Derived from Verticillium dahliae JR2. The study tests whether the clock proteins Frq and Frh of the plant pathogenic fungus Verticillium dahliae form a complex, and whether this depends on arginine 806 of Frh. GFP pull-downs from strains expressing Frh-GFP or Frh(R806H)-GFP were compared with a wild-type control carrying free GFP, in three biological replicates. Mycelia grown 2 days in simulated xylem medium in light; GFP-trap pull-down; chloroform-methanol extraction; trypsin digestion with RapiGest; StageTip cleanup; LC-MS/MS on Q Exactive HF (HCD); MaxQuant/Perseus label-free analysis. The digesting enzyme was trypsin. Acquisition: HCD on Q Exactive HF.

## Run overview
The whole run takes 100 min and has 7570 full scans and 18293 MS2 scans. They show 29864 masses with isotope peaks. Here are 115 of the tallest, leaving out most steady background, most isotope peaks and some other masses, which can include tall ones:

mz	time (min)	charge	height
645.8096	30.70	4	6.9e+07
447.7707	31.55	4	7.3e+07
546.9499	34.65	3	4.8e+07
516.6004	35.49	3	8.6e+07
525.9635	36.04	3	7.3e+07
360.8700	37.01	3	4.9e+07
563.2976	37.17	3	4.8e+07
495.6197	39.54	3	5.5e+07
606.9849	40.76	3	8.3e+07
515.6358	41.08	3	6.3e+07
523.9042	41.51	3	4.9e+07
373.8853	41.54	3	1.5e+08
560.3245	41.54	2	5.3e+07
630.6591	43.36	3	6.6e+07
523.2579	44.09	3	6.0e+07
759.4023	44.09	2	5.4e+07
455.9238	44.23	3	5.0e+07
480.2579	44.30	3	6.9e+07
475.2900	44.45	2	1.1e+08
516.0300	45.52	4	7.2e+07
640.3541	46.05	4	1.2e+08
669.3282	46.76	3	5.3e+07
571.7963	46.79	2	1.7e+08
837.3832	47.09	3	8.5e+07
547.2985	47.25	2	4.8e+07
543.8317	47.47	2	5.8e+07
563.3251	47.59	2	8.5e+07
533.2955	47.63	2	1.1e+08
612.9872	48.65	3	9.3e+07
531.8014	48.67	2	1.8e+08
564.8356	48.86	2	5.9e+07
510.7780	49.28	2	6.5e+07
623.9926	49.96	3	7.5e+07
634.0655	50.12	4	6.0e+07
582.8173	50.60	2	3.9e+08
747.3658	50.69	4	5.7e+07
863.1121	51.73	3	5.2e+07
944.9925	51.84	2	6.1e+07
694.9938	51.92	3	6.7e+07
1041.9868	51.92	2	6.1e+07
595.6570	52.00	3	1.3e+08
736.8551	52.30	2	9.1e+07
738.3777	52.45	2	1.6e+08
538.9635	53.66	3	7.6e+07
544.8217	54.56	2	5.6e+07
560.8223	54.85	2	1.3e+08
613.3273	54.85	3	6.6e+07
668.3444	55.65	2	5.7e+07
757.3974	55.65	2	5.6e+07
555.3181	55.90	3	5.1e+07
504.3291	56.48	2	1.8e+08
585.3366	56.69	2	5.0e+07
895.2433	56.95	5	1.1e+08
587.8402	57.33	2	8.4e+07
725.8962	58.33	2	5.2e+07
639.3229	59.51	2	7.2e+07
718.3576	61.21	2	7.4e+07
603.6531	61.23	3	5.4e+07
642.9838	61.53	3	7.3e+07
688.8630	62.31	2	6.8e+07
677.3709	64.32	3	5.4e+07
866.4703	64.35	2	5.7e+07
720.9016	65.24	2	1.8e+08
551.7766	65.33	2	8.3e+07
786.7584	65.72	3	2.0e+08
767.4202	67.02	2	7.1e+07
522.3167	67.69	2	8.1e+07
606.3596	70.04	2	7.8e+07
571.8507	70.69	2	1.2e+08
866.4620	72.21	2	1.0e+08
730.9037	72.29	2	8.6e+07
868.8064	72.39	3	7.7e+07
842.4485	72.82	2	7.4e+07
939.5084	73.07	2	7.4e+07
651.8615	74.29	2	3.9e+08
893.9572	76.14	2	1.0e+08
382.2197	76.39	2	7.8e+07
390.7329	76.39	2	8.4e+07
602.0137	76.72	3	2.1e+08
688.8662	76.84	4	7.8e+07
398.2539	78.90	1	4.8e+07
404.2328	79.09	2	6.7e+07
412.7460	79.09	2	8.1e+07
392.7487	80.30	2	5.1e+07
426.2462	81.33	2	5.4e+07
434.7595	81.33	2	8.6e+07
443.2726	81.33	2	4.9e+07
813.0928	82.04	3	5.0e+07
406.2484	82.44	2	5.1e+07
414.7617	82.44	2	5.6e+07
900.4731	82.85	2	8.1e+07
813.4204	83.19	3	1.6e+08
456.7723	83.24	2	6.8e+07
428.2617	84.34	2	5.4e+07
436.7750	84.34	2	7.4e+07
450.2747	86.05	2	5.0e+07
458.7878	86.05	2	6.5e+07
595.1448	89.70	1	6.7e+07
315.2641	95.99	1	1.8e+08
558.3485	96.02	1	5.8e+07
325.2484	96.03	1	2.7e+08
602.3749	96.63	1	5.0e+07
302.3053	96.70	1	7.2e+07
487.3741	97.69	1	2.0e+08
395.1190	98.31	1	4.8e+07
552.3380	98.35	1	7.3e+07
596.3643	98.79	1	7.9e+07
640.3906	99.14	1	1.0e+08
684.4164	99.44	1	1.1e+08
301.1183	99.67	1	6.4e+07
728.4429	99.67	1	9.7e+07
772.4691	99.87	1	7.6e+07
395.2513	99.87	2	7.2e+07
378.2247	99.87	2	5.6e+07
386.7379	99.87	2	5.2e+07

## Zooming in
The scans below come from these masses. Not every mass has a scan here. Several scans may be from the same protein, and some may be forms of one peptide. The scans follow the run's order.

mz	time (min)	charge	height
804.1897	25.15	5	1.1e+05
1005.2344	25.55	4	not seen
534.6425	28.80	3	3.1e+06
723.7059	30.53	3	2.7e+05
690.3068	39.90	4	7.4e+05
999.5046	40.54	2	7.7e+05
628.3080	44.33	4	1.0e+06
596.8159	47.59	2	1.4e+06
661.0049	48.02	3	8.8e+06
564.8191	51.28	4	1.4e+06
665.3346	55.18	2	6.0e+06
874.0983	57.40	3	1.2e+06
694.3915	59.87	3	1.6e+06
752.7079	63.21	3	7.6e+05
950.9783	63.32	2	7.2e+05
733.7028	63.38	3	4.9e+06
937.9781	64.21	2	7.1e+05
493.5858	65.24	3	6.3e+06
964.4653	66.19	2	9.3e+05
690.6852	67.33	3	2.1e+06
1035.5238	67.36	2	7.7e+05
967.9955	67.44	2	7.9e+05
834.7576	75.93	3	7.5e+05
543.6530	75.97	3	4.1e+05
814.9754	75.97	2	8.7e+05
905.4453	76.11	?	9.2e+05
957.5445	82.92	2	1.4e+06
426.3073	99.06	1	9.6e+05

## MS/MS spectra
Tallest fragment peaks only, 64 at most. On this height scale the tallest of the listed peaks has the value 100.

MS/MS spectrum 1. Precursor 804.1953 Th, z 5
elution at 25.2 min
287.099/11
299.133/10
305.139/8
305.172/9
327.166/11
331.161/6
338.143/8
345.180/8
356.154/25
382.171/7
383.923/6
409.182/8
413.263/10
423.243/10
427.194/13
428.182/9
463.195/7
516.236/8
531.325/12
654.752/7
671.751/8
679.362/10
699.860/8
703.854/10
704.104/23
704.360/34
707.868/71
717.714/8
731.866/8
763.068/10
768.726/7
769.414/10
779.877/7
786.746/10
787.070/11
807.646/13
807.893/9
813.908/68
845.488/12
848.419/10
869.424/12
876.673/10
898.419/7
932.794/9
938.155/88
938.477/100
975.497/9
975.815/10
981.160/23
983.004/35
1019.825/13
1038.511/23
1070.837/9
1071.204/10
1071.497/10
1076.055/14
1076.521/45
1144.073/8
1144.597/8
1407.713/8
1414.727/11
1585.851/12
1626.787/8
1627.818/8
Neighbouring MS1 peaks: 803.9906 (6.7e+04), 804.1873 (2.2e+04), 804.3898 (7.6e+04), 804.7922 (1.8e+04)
Match: NASTAASSVNGDEPELDAHGKPIQPDGPATGADKADEVKR with an M+1 precursor
Assignment confidence: 65%
Other candidates: NASTAASSVN(+0.98)GDEPELDAHGKPIQPDGPATGADKADEVKR (25%)
Protein: ABC transporter domain-containing protein (BJF96_g9222, A0A2J8DG84)
Assignments (best match):
  287.099 int. NGD
  327.166 int. GPAT
  331.161 int. ASTA
  356.154 b4-H2O
  423.243 y7^2+
  427.194 b5-H2O
  428.182 b5-NH3
  516.236 b6
  531.325 y4
  679.362 y13^2+
  707.868 y14^2+
  763.068 y22^3+
  786.746 y23^3+
  813.908 y16^2+
  845.488 y7
  869.424 y17-NH3^2+
  938.155 y27^3+
  981.160 y28^3+
  983.004 y19^2+
  1038.511 y30^3+
  1076.521 y31^3+
  1144.073 y22^2+
  1414.727 y14
  1626.787 y16

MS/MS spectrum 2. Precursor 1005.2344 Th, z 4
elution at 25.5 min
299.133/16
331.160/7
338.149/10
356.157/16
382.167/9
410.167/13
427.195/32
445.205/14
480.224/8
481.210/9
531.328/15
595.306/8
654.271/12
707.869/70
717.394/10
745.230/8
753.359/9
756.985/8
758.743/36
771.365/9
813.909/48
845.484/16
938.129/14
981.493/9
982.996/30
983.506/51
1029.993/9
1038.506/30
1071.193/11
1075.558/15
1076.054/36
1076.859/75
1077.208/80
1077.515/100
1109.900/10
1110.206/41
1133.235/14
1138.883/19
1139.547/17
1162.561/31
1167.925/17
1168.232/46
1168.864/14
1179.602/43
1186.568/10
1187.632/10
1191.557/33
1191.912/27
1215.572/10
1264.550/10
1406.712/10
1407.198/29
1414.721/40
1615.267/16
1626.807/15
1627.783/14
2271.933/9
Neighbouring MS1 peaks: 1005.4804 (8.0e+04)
Match: NASTAASSVN(+0.98)GDEPELDAHGKPIQPDGPATGADKADEVKR with an M+1 precursor
Assignment confidence: 70%
Other candidates: NASTAASSVNGDEPELDAHGKPIQPDGPATGADKADEVKR with an M+2 precursor (15%); something unlisted (15%)
Protein: ABC transporter domain-containing protein (BJF96_g9222, A0A2J8DG84)
Assignments (best match):
  331.160 int. ASTA
  356.157 b4-H2O
  427.195 b5-H2O
  445.205 b5
  531.328 y4
  595.306 y11^2+
  707.869 y14^2+
  717.394 y6
  771.365 b9-H2O
  813.909 y16^2+
  845.484 y7
  938.129 y27^3+
  982.996 y19^2+
  983.506 y19^2+ isotope
  1038.506 y30^3+
  1075.558 y21^2+
  1076.054 y21^2+ isotope
  1076.859 y31^3+
  1138.883 y33^3+
  1179.602 y23^2+
  1191.557 y35^3+
  1406.712 y27^2+
  1414.721 y14
  1626.807 y16

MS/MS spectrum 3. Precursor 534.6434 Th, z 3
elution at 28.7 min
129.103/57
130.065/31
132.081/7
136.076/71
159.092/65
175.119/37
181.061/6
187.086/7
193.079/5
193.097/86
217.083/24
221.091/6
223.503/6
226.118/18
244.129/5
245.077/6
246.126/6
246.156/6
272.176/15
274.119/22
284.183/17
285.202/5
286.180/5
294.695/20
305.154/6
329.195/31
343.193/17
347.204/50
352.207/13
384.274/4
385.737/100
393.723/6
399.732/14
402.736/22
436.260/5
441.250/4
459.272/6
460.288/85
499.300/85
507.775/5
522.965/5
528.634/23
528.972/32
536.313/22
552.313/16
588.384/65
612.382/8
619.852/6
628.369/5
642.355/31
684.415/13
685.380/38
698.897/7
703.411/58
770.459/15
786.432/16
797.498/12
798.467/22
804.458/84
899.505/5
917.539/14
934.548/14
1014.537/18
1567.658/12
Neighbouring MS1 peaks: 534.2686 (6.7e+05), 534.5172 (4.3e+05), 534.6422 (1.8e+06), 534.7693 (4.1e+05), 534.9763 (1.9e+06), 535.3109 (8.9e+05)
Match: not identified

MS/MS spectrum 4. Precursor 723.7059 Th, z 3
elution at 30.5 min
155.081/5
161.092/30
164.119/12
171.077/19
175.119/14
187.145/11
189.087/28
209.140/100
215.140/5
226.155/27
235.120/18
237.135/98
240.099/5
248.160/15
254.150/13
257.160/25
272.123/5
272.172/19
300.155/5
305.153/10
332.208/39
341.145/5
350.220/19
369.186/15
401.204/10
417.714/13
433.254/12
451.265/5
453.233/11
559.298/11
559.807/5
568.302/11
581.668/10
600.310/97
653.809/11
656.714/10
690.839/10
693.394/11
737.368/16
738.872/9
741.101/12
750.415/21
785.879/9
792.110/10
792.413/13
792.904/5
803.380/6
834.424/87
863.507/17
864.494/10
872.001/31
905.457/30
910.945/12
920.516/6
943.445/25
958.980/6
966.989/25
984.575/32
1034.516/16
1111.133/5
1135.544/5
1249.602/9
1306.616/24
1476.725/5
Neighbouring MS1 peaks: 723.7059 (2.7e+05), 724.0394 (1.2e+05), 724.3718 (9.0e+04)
Match: HVITIEGIGNTEAPHPAQER
Assignment confidence: 99%
Protein: xanthine dehydrogenase (BJF96_g3895, A0AA44WL17)
Assignments:
  175.119 y1
  187.145 int. IT-CO
  209.140 a2
  215.140 int. IT
  235.120 int. PH
  237.135 b2
  300.155 int. IEG
  332.208 b3-H2O
  350.220 b3
  369.186 y6^2+
  401.204 int. TIEG
  417.714 y7^2+
  433.254 b4-H2O
  451.265 b4
  453.233 y8^2+
  559.298 b11-H2O^2+
  568.302 b11^2+
  600.310 y5
  653.809 y12^2+
  693.394 b6
  737.368 y6
  738.872 y14^2+
  750.415 b7
  803.380 y15^2+
  834.424 y7
  863.507 b8
  905.457 y8
  920.516 b9
  966.989 y18^2+
  1034.516 y9
  1135.544 y10
  1249.602 y11
  1306.616 y12
  1476.725 y14

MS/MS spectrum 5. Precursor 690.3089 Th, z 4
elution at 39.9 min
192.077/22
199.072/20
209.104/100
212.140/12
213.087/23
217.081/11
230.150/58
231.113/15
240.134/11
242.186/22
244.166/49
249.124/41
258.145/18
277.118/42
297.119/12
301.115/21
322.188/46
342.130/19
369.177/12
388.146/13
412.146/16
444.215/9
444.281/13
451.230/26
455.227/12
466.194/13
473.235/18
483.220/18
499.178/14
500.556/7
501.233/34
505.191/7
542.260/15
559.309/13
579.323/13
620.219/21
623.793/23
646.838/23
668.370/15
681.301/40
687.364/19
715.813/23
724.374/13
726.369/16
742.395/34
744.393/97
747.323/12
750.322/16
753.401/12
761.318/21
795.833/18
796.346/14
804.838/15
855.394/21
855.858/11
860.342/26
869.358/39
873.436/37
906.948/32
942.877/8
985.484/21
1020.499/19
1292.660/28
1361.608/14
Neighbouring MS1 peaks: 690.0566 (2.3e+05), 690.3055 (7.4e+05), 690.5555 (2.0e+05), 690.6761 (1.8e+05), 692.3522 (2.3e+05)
Match: AHLEKYPDEYDC(+57.02)SEFEGGADSLKP with an M+1 precursor
Assignment confidence: 99%
Protein: 2-oxoisovalerate dehydrogenase subunit alpha (BJF96_g2727, A0A2J8DCG2)
Assignments:
  199.072 int. SE-H2O
  209.104 b2
  213.087 int. PD
  217.081 int. SE
  230.150 int. EK-CO
  240.134 int. EK-H2O
  242.186 int. LK
  244.166 y2
  249.124 int. EF-CO
  258.145 int. EK
  277.118 int. EF
  301.115 int. GGAD
  322.188 b3
  342.130 int. PDE
  444.281 y4
  451.230 b4
  505.191 int. YPDE
  542.260 b9^2+
  559.309 y5
  579.323 b5
  620.219 int. PDEYD
  623.793 b10^2+
  681.301 b11^2+
  687.364 y7
  724.374 b6-H2O
  726.369 y8-H2O
  742.395 b6
  744.393 y8
  747.323 y14-H2O^2+
  761.318 b12^2+
  795.833 b13-H2O^2+
  804.838 b13^2+
  860.342 b14-H2O^2+
  869.358 b14^2+
  873.436 y9
  1020.499 y10
  1361.608 b11

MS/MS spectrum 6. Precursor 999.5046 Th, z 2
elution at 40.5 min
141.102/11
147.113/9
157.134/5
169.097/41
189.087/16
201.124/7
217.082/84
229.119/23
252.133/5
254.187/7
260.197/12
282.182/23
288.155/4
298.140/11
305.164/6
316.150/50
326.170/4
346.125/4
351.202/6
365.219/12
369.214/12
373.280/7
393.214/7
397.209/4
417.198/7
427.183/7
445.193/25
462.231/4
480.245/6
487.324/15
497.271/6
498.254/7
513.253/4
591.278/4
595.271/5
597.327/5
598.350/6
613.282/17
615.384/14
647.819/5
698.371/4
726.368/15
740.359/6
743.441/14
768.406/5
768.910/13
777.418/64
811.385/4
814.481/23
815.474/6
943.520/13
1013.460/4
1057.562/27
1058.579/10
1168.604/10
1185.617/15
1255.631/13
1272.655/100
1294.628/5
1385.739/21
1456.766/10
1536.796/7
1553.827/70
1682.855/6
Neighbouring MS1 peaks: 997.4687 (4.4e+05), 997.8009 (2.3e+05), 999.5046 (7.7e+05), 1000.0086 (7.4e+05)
Match: SEVEPAISQNEAQQNLLK
Assignment confidence: 90%
Protein: DUF2433 domain-containing protein (BJF96_g2724, A0AA44WQA3)
Assignments:
  141.102 int. PA-CO
  147.113 y1
  169.097 int. PA
  189.087 a2
  201.124 int. IS
  217.082 b2
  229.119 int. EV
  260.197 y2
  282.182 int. PAI
  288.155 a3
  298.140 b3-H2O
  316.150 b3
  326.170 int. VEP
  369.214 int. PAIS
  373.280 y3
  397.209 int. VEPA
  417.198 a4
  427.183 b4-H2O
  445.193 b4
  487.324 y4
  497.271 int. PAISQ
  595.271 b6-H2O
  598.350 y5-NH3
  613.282 b6
  615.384 y5
  698.371 a7
  726.368 b7
  743.441 y6
  768.406 y14-H2O^2+
  768.910 y14-NH3^2+
  777.418 y14^2+
  814.481 y7
  943.520 y8
  1057.562 y9
  1168.604 y10-NH3
  1185.617 y10
  1255.631 y11-NH3
  1272.655 y11
  1385.739 y12
  1456.766 y13
  1536.796 y14-NH3
  1553.827 y14

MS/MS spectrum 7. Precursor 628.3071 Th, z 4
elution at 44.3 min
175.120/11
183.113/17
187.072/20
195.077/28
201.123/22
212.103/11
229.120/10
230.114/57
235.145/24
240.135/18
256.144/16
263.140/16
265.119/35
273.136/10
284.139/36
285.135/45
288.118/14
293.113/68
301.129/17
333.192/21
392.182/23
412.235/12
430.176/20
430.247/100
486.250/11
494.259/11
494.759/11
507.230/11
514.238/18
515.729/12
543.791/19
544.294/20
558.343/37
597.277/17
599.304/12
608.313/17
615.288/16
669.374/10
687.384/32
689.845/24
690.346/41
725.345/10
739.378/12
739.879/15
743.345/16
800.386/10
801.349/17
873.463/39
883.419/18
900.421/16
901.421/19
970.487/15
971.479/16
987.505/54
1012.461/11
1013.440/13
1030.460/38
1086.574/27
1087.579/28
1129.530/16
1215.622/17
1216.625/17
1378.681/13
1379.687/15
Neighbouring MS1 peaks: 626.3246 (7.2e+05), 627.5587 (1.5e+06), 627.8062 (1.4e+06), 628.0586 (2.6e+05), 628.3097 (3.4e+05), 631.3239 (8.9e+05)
Match: TQFHTQTGEVYEVNWEKPWK with an M+3 precursor
Assignment confidence: 99%
Protein: Lysine--tRNA ligase (BJF96_g2859, A0A2J8CAE0)
Assignments:
  187.072 int. GE
  201.123 int. EV-CO
  212.103 b2-H2O
  229.120 int. EV
  230.114 b2
  235.145 int. VY-CO
  256.144 int. PW-CO
  263.140 int. VY
  265.119 int. YE-CO
  273.136 int. NW-CO
  284.139 int. PW
  285.135 int. FH
  288.118 int. TGE
  293.113 int. YE
  301.129 int. NW
  333.192 y2
  392.182 int. EVY
  412.235 y3-H2O
  430.176 int. NWE
  430.247 y3
  486.250 a4
  494.259 y7^2+
  494.759 y7^2+ isotope
  514.238 b4
  515.729 b9^2+
  543.791 y8^2+
  544.294 y8^2+ isotope
  558.343 y4
  597.277 b5-H2O
  599.304 y9-H2O^2+
  608.313 y9^2+
  615.288 b5
  669.374 y5-H2O
  687.384 y5
  689.845 y10^2+
  690.346 y10^2+ isotope
  725.345 b6-H2O
  739.378 y11^2+
  739.879 y11^2+ isotope
  743.345 b6
  873.463 y6
  901.421 b8
  970.487 y7-NH3
  987.505 y7
  1013.440 b9-NH3
  1030.460 b9
  1086.574 y8
  1087.579 y8 isotope
  1129.530 b10
  1215.622 y9
  1216.625 y9 isotope
  1378.681 y10
  1379.687 y10 isotope

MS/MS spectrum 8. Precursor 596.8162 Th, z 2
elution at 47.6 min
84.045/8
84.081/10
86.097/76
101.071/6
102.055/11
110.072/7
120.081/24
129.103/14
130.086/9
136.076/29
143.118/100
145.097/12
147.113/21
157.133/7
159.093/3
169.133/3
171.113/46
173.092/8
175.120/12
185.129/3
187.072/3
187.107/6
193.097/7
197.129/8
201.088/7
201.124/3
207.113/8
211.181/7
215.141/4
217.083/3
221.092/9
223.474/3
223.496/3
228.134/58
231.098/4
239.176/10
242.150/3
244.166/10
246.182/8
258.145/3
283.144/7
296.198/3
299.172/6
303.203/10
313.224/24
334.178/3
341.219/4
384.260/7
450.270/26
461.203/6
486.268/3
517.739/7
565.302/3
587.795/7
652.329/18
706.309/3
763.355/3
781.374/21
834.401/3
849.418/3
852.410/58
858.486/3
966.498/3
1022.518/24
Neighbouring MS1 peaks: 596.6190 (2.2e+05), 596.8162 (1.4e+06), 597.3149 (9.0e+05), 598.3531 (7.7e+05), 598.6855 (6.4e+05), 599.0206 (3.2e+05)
Match: GLGLAESDFGVK
Assignment confidence: 99%
Protein: Vacuolar protein sorting-associated protein 17 (BJF96_g3360, A0AA44WNT1)
Assignments:
  84.045 Imm-E-H2O
  84.081 Imm-K-NH3
  86.097 Imm-L/I
  102.055 Imm-E
  120.081 Imm-F
  129.103 y1-H2O
  130.086 y1-NH3
  143.118 a2
  147.113 y1
  157.133 int. LA-CO
  171.113 b2
  173.092 int. AE-CO
  185.129 int. LA
  201.088 int. AE
  217.083 int. ES
  228.134 b3
  242.150 int. GLA
  246.182 y2
  303.203 y3
  313.224 a4
  341.219 b4
  450.270 y4
  565.302 y5
  652.329 y6
  781.374 y7
  834.401 y8-H2O
  852.410 y8
  1022.518 y10

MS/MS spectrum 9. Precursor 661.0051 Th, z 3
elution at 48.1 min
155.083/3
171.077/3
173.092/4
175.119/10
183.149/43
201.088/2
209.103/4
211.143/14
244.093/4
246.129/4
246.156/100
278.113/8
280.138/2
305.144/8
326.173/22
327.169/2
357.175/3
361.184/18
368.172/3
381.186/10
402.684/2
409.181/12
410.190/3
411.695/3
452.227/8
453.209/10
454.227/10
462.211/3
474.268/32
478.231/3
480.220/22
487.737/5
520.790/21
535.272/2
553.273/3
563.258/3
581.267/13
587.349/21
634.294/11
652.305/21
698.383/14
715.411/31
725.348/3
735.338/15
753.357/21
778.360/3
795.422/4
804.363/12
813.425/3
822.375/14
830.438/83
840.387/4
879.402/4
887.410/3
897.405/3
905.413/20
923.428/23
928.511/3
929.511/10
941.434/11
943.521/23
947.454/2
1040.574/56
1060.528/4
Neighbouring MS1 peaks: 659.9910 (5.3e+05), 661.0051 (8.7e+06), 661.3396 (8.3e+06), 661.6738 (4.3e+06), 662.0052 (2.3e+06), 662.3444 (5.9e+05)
Match: AEAHATATSTPIDQLLDAR
Assignment confidence: 99%
Protein: DUF1993 domain-containing protein (BJF96_g6970, A0A2J8BYC1)
Assignments:
  173.092 a2
  175.119 y1
  183.149 int. PI-CO
  201.088 b2
  209.103 int. AH
  211.143 int. PI
  244.093 int. DQ
  246.156 y2
  326.173 int. PID
  357.175 int. IDQ
  361.184 y3
  368.172 b8-H2O^2+
  381.186 a4
  409.181 b4
  411.695 b9-H2O^2+
  452.227 a5
  454.227 int. PIDQ
  462.211 b5-H2O
  474.268 y4
  480.220 b5
  520.790 y9^2+
  553.273 a6
  563.258 b6-H2O
  581.267 b6
  587.349 y5
  634.294 b7-H2O
  652.305 b7
  698.383 y6-NH3
  715.411 y6
  735.338 b8-H2O
  753.357 b8
  822.375 b9-H2O
  830.438 y7
  840.387 b9
  923.428 b10-H2O
  941.434 b10
  943.521 y8
  1040.574 y9

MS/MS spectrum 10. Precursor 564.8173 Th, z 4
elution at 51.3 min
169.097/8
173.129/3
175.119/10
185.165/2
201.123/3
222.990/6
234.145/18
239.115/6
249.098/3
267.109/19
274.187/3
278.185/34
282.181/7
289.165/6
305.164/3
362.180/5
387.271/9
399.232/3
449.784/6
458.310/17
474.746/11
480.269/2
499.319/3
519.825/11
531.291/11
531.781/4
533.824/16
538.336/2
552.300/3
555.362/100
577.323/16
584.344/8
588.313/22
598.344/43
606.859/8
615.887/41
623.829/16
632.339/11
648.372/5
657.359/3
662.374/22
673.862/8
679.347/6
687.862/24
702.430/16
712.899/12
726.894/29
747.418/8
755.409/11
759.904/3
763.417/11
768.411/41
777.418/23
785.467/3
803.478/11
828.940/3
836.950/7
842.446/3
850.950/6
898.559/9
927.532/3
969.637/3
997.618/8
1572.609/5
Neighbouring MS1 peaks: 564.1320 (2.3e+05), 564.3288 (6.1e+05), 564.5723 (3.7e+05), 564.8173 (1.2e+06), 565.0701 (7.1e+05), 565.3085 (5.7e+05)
Match: RIELRPTSIEQETFPAIVR with an M+1 precursor
Assignment confidence: 99%
Protein: Mannose-1-phosphate guanyltransferase (BJF96_g2840, A0A2J8D1J9)
Assignments:
  169.097 int. PA
  173.129 int. SI-CO
  175.119 y1
  201.123 int. SI
  274.187 y2
  278.185 y5^2+
  282.181 int. PAI
  387.271 y3
  399.232 b3
  458.310 y4
  533.824 b9^2+
  538.336 y5-NH3
  555.362 y5
  598.344 b10^2+
  662.374 b11^2+
  702.430 y6
  726.894 b12^2+
  768.411 b13-H2O^2+
  777.418 b13^2+
  785.467 y7-H2O
  803.478 y7
  842.446 b14-NH3^2+
  850.950 b14^2+

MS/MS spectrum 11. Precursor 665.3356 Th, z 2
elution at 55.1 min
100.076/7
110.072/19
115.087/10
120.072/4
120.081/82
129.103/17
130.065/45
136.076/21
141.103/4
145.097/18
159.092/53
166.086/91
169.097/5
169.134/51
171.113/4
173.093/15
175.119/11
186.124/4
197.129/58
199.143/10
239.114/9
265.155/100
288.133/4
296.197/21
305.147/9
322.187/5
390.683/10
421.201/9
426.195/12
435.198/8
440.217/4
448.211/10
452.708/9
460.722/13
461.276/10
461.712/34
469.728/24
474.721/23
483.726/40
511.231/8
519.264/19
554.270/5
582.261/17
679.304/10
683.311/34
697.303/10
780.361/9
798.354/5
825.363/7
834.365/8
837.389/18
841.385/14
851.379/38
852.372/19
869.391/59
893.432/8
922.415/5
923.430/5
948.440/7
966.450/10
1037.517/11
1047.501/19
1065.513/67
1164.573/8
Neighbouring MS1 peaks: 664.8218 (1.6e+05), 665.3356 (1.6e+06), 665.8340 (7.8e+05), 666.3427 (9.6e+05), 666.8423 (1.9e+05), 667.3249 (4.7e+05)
Match: unassigned

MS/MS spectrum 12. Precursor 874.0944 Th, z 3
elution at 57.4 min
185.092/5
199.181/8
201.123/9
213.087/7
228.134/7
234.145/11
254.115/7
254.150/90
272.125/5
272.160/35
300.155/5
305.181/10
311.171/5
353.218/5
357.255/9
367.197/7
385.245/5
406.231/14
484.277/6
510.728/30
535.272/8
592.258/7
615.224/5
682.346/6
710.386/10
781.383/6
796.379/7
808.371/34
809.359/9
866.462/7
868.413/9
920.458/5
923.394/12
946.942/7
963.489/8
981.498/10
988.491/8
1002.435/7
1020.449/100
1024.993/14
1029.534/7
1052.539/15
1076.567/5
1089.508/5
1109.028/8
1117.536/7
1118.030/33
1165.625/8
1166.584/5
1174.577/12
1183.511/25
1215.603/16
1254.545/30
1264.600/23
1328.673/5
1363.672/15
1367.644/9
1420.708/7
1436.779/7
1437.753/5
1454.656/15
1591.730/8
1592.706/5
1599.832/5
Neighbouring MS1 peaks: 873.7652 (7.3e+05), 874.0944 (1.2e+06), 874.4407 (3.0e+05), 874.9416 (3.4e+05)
Match: ASLLGEGVSLTHSIAYPDGSEETASK with an M+1 precursor
Assignment confidence: 99%
Protein: Dihydroneopterin aldolase/epimerase domain-containing protein (BJF96_g7535, A0A2J8BWV5)
Assignments:
  185.092 int. PD-CO
  201.123 int. SL
  213.087 int. PD
  234.145 y2
  254.150 b3-H2O
  272.160 b3
  300.155 int. LGE
  305.181 y3
  385.245 b4
  406.231 y4
  510.728 y10^2+
  535.272 y5
  592.258 y11^2+
  615.224 int. PDGSEE
  796.379 y15^2+
  808.371 y8
  923.394 y9
  946.942 y18^2+
  1002.435 y10-H2O
  1020.449 y10
  1024.993 y20^2+
  1089.508 y21^2+
  1109.028 y22-H2O^2+
  1118.030 y22^2+
  1165.625 b12
  1174.577 y23^2+
  1183.511 y11
  1254.545 y12
  1367.644 y13
  1436.779 b15
  1454.656 y14
  1591.730 y15
  1599.832 b16

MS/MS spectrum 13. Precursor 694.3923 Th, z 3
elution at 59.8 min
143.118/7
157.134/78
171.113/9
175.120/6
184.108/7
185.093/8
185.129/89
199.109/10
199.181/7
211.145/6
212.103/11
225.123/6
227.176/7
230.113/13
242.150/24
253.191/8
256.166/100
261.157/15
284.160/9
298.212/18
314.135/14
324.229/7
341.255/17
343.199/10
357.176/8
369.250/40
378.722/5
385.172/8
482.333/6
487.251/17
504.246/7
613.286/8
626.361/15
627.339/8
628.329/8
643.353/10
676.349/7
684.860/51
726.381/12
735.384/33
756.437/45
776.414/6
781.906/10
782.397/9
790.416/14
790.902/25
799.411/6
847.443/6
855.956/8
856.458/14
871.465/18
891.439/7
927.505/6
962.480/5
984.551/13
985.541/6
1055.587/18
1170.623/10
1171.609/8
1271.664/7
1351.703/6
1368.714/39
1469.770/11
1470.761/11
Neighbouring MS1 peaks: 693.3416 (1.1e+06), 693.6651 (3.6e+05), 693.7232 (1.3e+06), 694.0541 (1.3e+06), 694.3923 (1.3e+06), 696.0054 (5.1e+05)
Match: unassigned

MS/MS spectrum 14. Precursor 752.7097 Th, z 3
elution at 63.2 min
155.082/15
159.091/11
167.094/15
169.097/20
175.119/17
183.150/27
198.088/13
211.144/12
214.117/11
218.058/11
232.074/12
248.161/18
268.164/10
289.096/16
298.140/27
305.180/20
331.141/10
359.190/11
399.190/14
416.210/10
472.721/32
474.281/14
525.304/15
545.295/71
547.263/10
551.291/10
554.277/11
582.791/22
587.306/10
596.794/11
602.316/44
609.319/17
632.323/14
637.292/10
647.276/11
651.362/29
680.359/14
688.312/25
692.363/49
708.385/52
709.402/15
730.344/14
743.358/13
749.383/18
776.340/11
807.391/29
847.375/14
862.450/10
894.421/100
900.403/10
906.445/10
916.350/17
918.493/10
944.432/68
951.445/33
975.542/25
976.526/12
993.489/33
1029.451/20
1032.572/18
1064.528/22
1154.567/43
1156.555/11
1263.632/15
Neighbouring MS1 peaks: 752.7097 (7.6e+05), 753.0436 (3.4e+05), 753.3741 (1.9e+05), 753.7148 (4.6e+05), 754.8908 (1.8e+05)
Match: GPLFH(+57.02)VPGLGC(+57.02)AVSDFPAETK
Assignment confidence: 70%
Other candidates: something unlisted (30%)
Protein: Peptide hydrolase (BJF96_g2107, A0A2J8CBT3), if the peptide is right
Assignments:
  155.082 b2
  248.161 y2
  268.164 b3
  289.096 int. GC(+57.02)A
  298.140 int. PAE
  359.190 y3-H2O
  399.190 int. PAET
  545.295 y5
  609.319 b5
  632.323 b12^2+
  651.362 int. PLFH(+57.02)V
  692.363 y6
  708.385 b6
  807.391 y7
  894.421 y8
  975.542 b9
  993.489 y9
  1032.572 b10
  1064.528 y10
  1263.632 b12

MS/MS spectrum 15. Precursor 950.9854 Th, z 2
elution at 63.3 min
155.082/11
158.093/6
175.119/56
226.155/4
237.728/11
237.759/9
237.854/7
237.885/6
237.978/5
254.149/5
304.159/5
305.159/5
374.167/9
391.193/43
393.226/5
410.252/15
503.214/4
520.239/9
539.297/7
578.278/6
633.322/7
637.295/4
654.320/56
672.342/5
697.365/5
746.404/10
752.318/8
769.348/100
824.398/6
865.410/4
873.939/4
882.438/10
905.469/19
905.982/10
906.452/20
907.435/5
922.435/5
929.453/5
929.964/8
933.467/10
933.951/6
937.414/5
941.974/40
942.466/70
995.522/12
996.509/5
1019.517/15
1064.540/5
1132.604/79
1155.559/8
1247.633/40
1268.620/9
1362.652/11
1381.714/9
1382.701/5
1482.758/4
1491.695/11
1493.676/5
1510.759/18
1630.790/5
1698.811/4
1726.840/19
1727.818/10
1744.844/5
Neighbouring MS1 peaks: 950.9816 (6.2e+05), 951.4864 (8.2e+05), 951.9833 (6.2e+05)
Match: GPVREDDILC(+57.02)LLESER
Assignment confidence: 90%
Protein: 40S ribosomal protein S28 (BJF96_g2443, A0A2J8E2C3)
Assignments:
  155.082 b2
  158.093 y1-NH3
  175.119 y1
  226.155 a3
  254.149 b3
  304.159 y2
  374.167 y3-NH3
  391.193 y3
  393.226 b4-NH3
  410.252 b4
  503.214 y4-NH3
  520.239 y4
  539.297 b5
  578.278 b10^2+
  633.322 y5
  637.295 b6-NH3
  654.320 b6
  746.404 y6
  752.318 b7-NH3
  769.348 b7
  824.398 y13^2+
  865.410 b8-NH3
  873.939 y14^2+
  882.438 b8
  941.974 parent-H2O^2+
  942.466 parent-NH3^2+
  995.522 b9
  1019.517 y8
  1132.604 y9
  1155.559 b10
  1247.633 y10
  1268.620 b11
  1362.652 y11
  1381.714 b12
  1482.758 a13
  1491.695 y12
  1510.759 b13
  1630.790 y13-NH3
  1726.840 b15

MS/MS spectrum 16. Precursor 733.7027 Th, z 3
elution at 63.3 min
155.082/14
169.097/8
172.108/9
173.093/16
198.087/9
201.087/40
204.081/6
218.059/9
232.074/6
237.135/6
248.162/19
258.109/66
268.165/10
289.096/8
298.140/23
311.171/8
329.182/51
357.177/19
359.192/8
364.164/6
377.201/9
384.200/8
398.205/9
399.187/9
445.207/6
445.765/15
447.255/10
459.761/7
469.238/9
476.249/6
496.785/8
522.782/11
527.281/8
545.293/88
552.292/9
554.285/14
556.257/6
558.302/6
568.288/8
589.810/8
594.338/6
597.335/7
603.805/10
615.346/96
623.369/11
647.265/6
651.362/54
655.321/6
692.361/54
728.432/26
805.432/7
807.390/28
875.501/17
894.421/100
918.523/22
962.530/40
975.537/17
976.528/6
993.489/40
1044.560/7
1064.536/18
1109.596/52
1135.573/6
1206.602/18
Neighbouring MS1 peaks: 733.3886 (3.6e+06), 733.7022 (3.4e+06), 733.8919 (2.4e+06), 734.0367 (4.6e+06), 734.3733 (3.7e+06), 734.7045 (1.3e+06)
Match: GPLFHVPGLGC(+57.02)AVSDFPAETK
Assignment confidence: 99%
Protein: Peptide hydrolase (BJF96_g2107, A0A2J8CBT3)
Assignments:
  155.082 b2
  169.097 int. PA
  173.093 int. AE-CO
  201.087 int. AE
  204.081 int. C(+57.02)A-CO
  218.059 int. GC(+57.02)
  232.074 int. C(+57.02)A
  237.135 int. HV
  248.162 y2
  268.165 b3
  289.096 int. GC(+57.02)A
  298.140 int. PAE
  359.192 y3-H2O
  377.201 y3
  384.200 int. FHV
  399.187 int. PAET
  445.207 int. FPAE
  459.761 b9^2+
  527.281 y5-H2O
  545.293 y5
  552.292 b5
  556.257 int. PGLGC(+57.02)A
  568.288 b11^2+
  594.338 int. PLFHV
  603.805 b12^2+
  623.369 a6
  651.362 b6
  692.361 y6
  805.432 b8
  807.390 y7
  894.421 y8
  918.523 b9
  975.537 b10
  993.489 y9
  1064.536 y10
  1135.573 b11
  1206.602 b12

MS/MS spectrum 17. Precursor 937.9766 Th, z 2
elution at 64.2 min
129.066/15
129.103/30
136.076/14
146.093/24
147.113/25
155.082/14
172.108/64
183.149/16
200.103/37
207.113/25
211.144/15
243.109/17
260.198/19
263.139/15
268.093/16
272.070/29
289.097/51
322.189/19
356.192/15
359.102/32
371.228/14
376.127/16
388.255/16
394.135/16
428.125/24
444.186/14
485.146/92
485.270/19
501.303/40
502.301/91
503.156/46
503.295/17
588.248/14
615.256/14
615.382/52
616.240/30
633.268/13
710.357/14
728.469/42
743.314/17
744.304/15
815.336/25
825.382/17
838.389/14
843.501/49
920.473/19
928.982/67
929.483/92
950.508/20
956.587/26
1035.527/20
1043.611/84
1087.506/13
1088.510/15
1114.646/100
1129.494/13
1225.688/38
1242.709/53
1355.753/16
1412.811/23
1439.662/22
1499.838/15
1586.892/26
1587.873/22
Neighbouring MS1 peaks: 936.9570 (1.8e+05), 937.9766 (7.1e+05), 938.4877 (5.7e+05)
Match: QC(+57.02)SSGLQASIDIINQIK
Assignment confidence: 90%
Protein: 3-ketoacyl-CoA thiolase (BJF96_g2955, A0A2J8E927)
Assignments:
  129.103 y1-H2O
  147.113 y1
  172.108 int. QA-CO
  200.103 int. QA
  243.109 int. NQ
  260.198 y2
  272.070 b2-NH3
  289.097 b2
  356.192 int. INQ
  359.102 b3-NH3
  371.228 y3-NH3
  376.127 b3
  388.255 y3
  485.270 y4-NH3
  502.301 y4
  503.156 b5-NH3
  615.256 b6-H2O
  615.382 y5
  616.240 b6-NH3
  633.268 b6
  728.469 y6
  743.314 b7-H2O
  744.304 b7-NH3
  815.336 b8-NH3
  843.501 y7
  928.982 parent-H2O^2+
  929.483 parent-NH3^2+
  956.587 y8
  1043.611 y9
  1114.646 y10
  1129.494 b11-H2O
  1225.688 y11-NH3
  1242.709 y11
  1412.811 y13
  1499.838 y14
  1586.892 y15

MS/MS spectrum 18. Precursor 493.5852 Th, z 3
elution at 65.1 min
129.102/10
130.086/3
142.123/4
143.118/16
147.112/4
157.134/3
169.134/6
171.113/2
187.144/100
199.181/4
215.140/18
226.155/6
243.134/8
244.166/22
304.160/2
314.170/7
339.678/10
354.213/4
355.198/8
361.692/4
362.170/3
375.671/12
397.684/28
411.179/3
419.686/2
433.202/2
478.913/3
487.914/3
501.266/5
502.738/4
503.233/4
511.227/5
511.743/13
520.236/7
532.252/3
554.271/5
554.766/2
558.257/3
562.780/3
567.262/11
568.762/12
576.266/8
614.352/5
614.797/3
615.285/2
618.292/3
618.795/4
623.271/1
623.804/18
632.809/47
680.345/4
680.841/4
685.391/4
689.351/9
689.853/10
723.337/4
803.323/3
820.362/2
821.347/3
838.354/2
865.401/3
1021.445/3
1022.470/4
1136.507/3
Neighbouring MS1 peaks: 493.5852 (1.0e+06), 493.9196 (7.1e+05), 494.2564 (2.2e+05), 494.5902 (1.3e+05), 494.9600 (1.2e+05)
Match: no reliable match

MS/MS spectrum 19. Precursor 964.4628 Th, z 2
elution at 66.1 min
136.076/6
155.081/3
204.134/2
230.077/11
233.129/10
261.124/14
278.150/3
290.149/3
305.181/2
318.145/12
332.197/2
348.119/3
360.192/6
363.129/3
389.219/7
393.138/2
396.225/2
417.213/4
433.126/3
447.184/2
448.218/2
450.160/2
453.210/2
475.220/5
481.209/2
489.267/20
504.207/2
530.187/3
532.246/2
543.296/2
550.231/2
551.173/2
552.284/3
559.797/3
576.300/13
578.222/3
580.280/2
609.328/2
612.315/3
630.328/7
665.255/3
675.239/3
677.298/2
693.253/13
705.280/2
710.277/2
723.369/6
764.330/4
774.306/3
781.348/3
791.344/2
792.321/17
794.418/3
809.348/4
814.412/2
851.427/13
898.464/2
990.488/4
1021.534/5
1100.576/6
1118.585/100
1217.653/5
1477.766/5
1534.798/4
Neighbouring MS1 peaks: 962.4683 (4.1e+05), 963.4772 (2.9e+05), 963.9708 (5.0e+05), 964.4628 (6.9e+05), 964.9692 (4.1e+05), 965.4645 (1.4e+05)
Match: no confident match

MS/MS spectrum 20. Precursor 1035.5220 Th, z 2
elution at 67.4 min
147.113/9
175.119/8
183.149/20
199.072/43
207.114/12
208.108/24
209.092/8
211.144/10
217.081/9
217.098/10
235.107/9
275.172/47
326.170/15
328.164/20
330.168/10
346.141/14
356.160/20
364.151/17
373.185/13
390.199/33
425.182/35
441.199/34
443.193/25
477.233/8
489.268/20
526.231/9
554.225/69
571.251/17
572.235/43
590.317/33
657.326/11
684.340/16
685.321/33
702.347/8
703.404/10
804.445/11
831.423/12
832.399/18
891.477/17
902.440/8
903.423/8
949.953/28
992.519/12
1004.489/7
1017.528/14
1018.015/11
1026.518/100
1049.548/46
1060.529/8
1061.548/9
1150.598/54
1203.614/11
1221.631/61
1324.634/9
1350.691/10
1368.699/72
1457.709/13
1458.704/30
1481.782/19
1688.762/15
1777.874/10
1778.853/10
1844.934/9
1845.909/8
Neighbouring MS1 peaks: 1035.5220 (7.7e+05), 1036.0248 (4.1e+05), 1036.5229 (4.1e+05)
Match: QPFSEIFATGTSTLTVDGAK
Assignment confidence: 99%
Protein: Peptide hydrolase (BJF96_g2107, A0A2J8CBT3)
Assignments:
  147.113 y1
  199.072 int. SE-H2O
  207.114 int. FS-CO
  208.108 b2-H2O
  209.092 b2-NH3
  217.081 int. SE
  217.098 int. FS-H2O
  235.107 int. FS
  275.172 y3
  330.168 int. SEI
  346.141 int. FSE-H2O
  356.160 b3-NH3
  364.151 int. FSE
  373.185 b3
  390.199 y4
  443.193 b4-NH3
  477.233 int. FSEI
  489.268 y5
  571.251 b5-H2O
  572.235 b5-NH3
  590.317 y6
  684.340 b6-H2O
  685.321 b6-NH3
  702.347 b6
  703.404 y7
  804.445 y8
  891.477 y9
  902.440 b8-H2O
  903.423 b8-NH3
  992.519 y10
  1026.518 parent-H2O^2+
  1049.548 y11
  1150.598 y12
  1203.614 y13-H2O
  1221.631 y13
  1350.691 y14-H2O
  1368.699 y14
  1481.782 y15
  1777.874 b17-H2O
  1778.853 b17-NH3
  1844.934 y18

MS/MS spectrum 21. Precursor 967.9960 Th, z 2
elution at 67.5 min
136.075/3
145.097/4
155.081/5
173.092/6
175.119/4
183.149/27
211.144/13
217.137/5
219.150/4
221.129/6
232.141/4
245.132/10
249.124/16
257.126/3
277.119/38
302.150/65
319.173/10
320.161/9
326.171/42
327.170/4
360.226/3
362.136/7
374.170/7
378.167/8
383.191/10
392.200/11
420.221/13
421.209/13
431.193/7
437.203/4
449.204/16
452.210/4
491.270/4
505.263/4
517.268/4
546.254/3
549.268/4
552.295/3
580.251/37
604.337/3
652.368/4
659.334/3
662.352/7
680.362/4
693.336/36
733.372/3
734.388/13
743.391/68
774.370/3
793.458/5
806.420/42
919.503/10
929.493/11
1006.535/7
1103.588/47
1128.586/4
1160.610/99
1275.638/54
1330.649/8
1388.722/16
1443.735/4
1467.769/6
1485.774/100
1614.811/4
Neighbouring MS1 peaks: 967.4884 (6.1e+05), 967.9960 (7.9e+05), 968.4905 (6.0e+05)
Match: ATFEPLDGPSIIIC(+57.02)TSGR with an M+1 precursor
Assignment confidence: 99%
Protein: Mannose-6-phosphate isomerase (BJF96_g5236, A0AA44WH07)
Assignments:
  145.097 a2
  155.081 b2-H2O
  173.092 b2
  175.119 y1
  183.149 int. PL-CO
  211.144 int. PL
  221.129 int. TF-CO
  232.141 y2
  249.124 int. TF
  277.119 int. FE
  302.150 b3-H2O
  319.173 y3
  320.161 b3
  326.171 int. PLD
  374.170 int. FEP
  378.167 int. TFE
  383.191 int. PLDG
  420.221 y4
  421.209 a4
  431.193 b4-H2O
  449.204 b4
  546.254 b5
  552.295 y10^2+
  580.251 y5
  693.336 y6
  734.388 y14-H2O^2+
  743.391 y14^2+
  774.370 b7
  806.420 y7
  919.503 y8
  1006.535 y9
  1103.588 y10
  1160.610 y11
  1275.638 y12
  1388.722 y13
  1467.769 y14-H2O
  1485.774 y14
  1614.811 y15

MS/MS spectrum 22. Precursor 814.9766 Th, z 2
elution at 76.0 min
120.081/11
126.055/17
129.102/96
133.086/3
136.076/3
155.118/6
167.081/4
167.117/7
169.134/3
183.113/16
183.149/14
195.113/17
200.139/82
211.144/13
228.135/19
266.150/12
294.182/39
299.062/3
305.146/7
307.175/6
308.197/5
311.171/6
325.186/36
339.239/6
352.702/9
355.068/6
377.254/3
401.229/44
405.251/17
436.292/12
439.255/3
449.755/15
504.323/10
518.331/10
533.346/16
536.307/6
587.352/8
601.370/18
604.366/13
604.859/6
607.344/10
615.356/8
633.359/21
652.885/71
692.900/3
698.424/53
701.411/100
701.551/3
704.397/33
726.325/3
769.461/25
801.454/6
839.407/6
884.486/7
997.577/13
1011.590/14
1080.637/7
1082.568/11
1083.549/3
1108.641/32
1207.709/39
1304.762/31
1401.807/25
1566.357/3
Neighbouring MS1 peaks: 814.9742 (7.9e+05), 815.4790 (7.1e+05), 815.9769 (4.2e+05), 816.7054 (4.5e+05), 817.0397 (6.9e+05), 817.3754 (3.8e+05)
Match: NLPPPILDAPPPLKF
Assignment confidence: 99%
Protein: NADH dehydrogenase [ubiquinone] 1 beta subcomplex subunit 9 (BJF96_g10052, A0A2J8E8P8)
Assignments:
  120.081 Imm-F
  167.117 int. PP-CO
  183.149 int. LP-CO
  195.113 int. PP
  200.139 a2
  211.144 int. LP
  228.135 b2
  266.150 int. APP
  294.182 y2
  307.175 b3-H2O
  308.197 int. LPP
  325.186 b3
  339.239 int. PLK
  405.251 int. LPPP
  436.292 int. PPLK
  439.255 int. PILD
  504.323 y4
  518.331 int. PPPIL
  533.346 int. PPPLK
  536.307 int. PPILD
  601.370 y5
  607.344 int. PPILDA
  615.356 b6-NH3
  633.359 int. PPPILD
  652.885 y12^2+
  692.900 y13-NH3^2+
  698.424 y6
  701.411 y13^2+
  769.461 y7
  884.486 y8
  997.577 y9
  1207.709 y11
  1304.762 y12
  1401.807 y13

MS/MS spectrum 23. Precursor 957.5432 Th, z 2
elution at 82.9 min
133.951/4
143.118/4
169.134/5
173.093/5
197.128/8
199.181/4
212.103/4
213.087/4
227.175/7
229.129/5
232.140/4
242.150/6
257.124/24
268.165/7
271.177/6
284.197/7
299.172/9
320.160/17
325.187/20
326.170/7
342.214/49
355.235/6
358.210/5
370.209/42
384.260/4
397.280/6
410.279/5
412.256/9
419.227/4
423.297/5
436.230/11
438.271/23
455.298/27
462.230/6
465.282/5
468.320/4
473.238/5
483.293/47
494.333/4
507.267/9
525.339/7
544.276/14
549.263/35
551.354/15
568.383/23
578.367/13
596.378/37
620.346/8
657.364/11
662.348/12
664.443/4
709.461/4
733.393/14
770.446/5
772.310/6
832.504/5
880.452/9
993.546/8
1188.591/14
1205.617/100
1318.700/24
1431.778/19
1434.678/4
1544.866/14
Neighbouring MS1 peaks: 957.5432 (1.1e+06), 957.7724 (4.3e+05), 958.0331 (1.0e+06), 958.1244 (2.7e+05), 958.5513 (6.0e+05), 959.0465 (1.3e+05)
Match: AGAGIILIPDIFAISNNSK
Assignment confidence: 99%
Protein: Dienelactone hydrolase domain-containing protein (VDGE_05327, A0A366PGM3)
Assignments:
  199.181 int. II-CO
  213.087 int. PD
  227.175 int. II
  229.129 a4
  242.150 int. AGI
  257.124 b4
  284.197 int. GII
  299.172 int. GAGI
  326.170 int. IPD
  342.214 a5
  355.235 int. AGII
  370.209 b5
  397.280 int. GIIL
  419.227 int. FAIS
  455.298 a6
  462.230 y4
  465.282 b6-H2O
  473.238 int. PDIF
  483.293 b6
  544.276 int. PDIFA
  549.263 y5
  568.383 a7
  578.367 b7-H2O
  596.378 b7
  657.364 int. PDIFAI
  662.348 y6
  709.461 b8
  880.452 y8
  993.546 y9
  1188.591 y11-NH3
  1205.617 y11
  1318.700 y12
  1431.778 y13
  1544.866 y14

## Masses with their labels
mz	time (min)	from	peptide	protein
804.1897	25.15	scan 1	NASTAASSVNGDEPELDAHGKPIQPDGPATGADKADEVKR with an M+1 precursor (uncertain)	ABC transporter domain-containing protein (A0A2J8DG84)
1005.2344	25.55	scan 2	NASTAASSVN(+0.98)GDEPELDAHGKPIQPDGPATGADKADEVKR with an M+1 precursor (uncertain)	ABC transporter domain-containing protein (A0A2J8DG84)
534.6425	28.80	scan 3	unlabelled	-
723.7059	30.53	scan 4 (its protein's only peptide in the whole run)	HVITIEGIGNTEAPHPAQER	xanthine dehydrogenase (A0AA44WL17) (rests on one peptide)
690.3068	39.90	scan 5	AHLEKYPDEYDC(+57.02)SEFEGGADSLKP with an M+1 precursor	2-oxoisovalerate dehydrogenase subunit alpha (A0A2J8DCG2)
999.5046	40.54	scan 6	SEVEPAISQNEAQQNLLK	DUF2433 domain-containing protein (A0AA44WQA3)
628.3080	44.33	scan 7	TQFHTQTGEVYEVNWEKPWK with an M+3 precursor	Lysine--tRNA ligase (A0A2J8CAE0)
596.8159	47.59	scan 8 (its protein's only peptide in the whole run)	GLGLAESDFGVK	Vacuolar protein sorting-associated protein 17 (A0AA44WNT1) (rests on one peptide)
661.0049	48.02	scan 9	AEAHATATSTPIDQLLDAR	DUF1993 domain-containing protein (A0A2J8BYC1)
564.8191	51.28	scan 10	RIELRPTSIEQETFPAIVR with an M+1 precursor	Mannose-1-phosphate guanyltransferase (A0A2J8D1J9)
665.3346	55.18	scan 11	unlabelled	-
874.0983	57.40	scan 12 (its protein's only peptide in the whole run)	ASLLGEGVSLTHSIAYPDGSEETASK with an M+1 precursor	Dihydroneopterin aldolase/epimerase domain-containing protein (A0A2J8BWV5) (rests on one peptide)
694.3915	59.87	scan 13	unlabelled	-
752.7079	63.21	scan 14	GPLFH(+57.02)VPGLGC(+57.02)AVSDFPAETK (uncertain)	Peptide hydrolase (A0A2J8CBT3), if the peptide is right
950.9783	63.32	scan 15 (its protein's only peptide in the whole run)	GPVREDDILC(+57.02)LLESER	40S ribosomal protein S28 (A0A2J8E2C3) (rests on one peptide)
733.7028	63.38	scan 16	GPLFHVPGLGC(+57.02)AVSDFPAETK	Peptide hydrolase (A0A2J8CBT3)
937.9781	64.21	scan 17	QC(+57.02)SSGLQASIDIINQIK	3-ketoacyl-CoA thiolase (A0A2J8E927)
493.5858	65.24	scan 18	unlabelled	-
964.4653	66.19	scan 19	unlabelled	-
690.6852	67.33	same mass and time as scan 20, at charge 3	QPFSEIFATGTSTLTVDGAK	Peptide hydrolase (A0A2J8CBT3)
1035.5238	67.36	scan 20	QPFSEIFATGTSTLTVDGAK	Peptide hydrolase (A0A2J8CBT3)
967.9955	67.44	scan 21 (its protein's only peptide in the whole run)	ATFEPLDGPSIIIC(+57.02)TSGR with an M+1 precursor	Mannose-6-phosphate isomerase (A0AA44WH07) (rests on one peptide)
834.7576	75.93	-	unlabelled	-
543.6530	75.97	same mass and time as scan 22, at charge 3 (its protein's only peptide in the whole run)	NLPPPILDAPPPLKF	NADH dehydrogenase [ubiquinone] 1 beta subcomplex subunit 9 (A0A2J8E8P8) (rests on one peptide)
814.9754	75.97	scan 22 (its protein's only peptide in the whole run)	NLPPPILDAPPPLKF	NADH dehydrogenase [ubiquinone] 1 beta subcomplex subunit 9 (A0A2J8E8P8) (rests on one peptide)
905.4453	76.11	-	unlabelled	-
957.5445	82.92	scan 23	AGAGIILIPDIFAISNNSK	Dienelactone hydrolase domain-containing protein (A0A366PGM3)
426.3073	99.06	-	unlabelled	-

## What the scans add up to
- Scans 16 and 20: 2 peptides of Peptide hydrolase (BJF96_g2107, A0A2J8CBT3). These scans cover residues 86-105 and 121-141 of its 495 residues. Scan 14 may belong here too.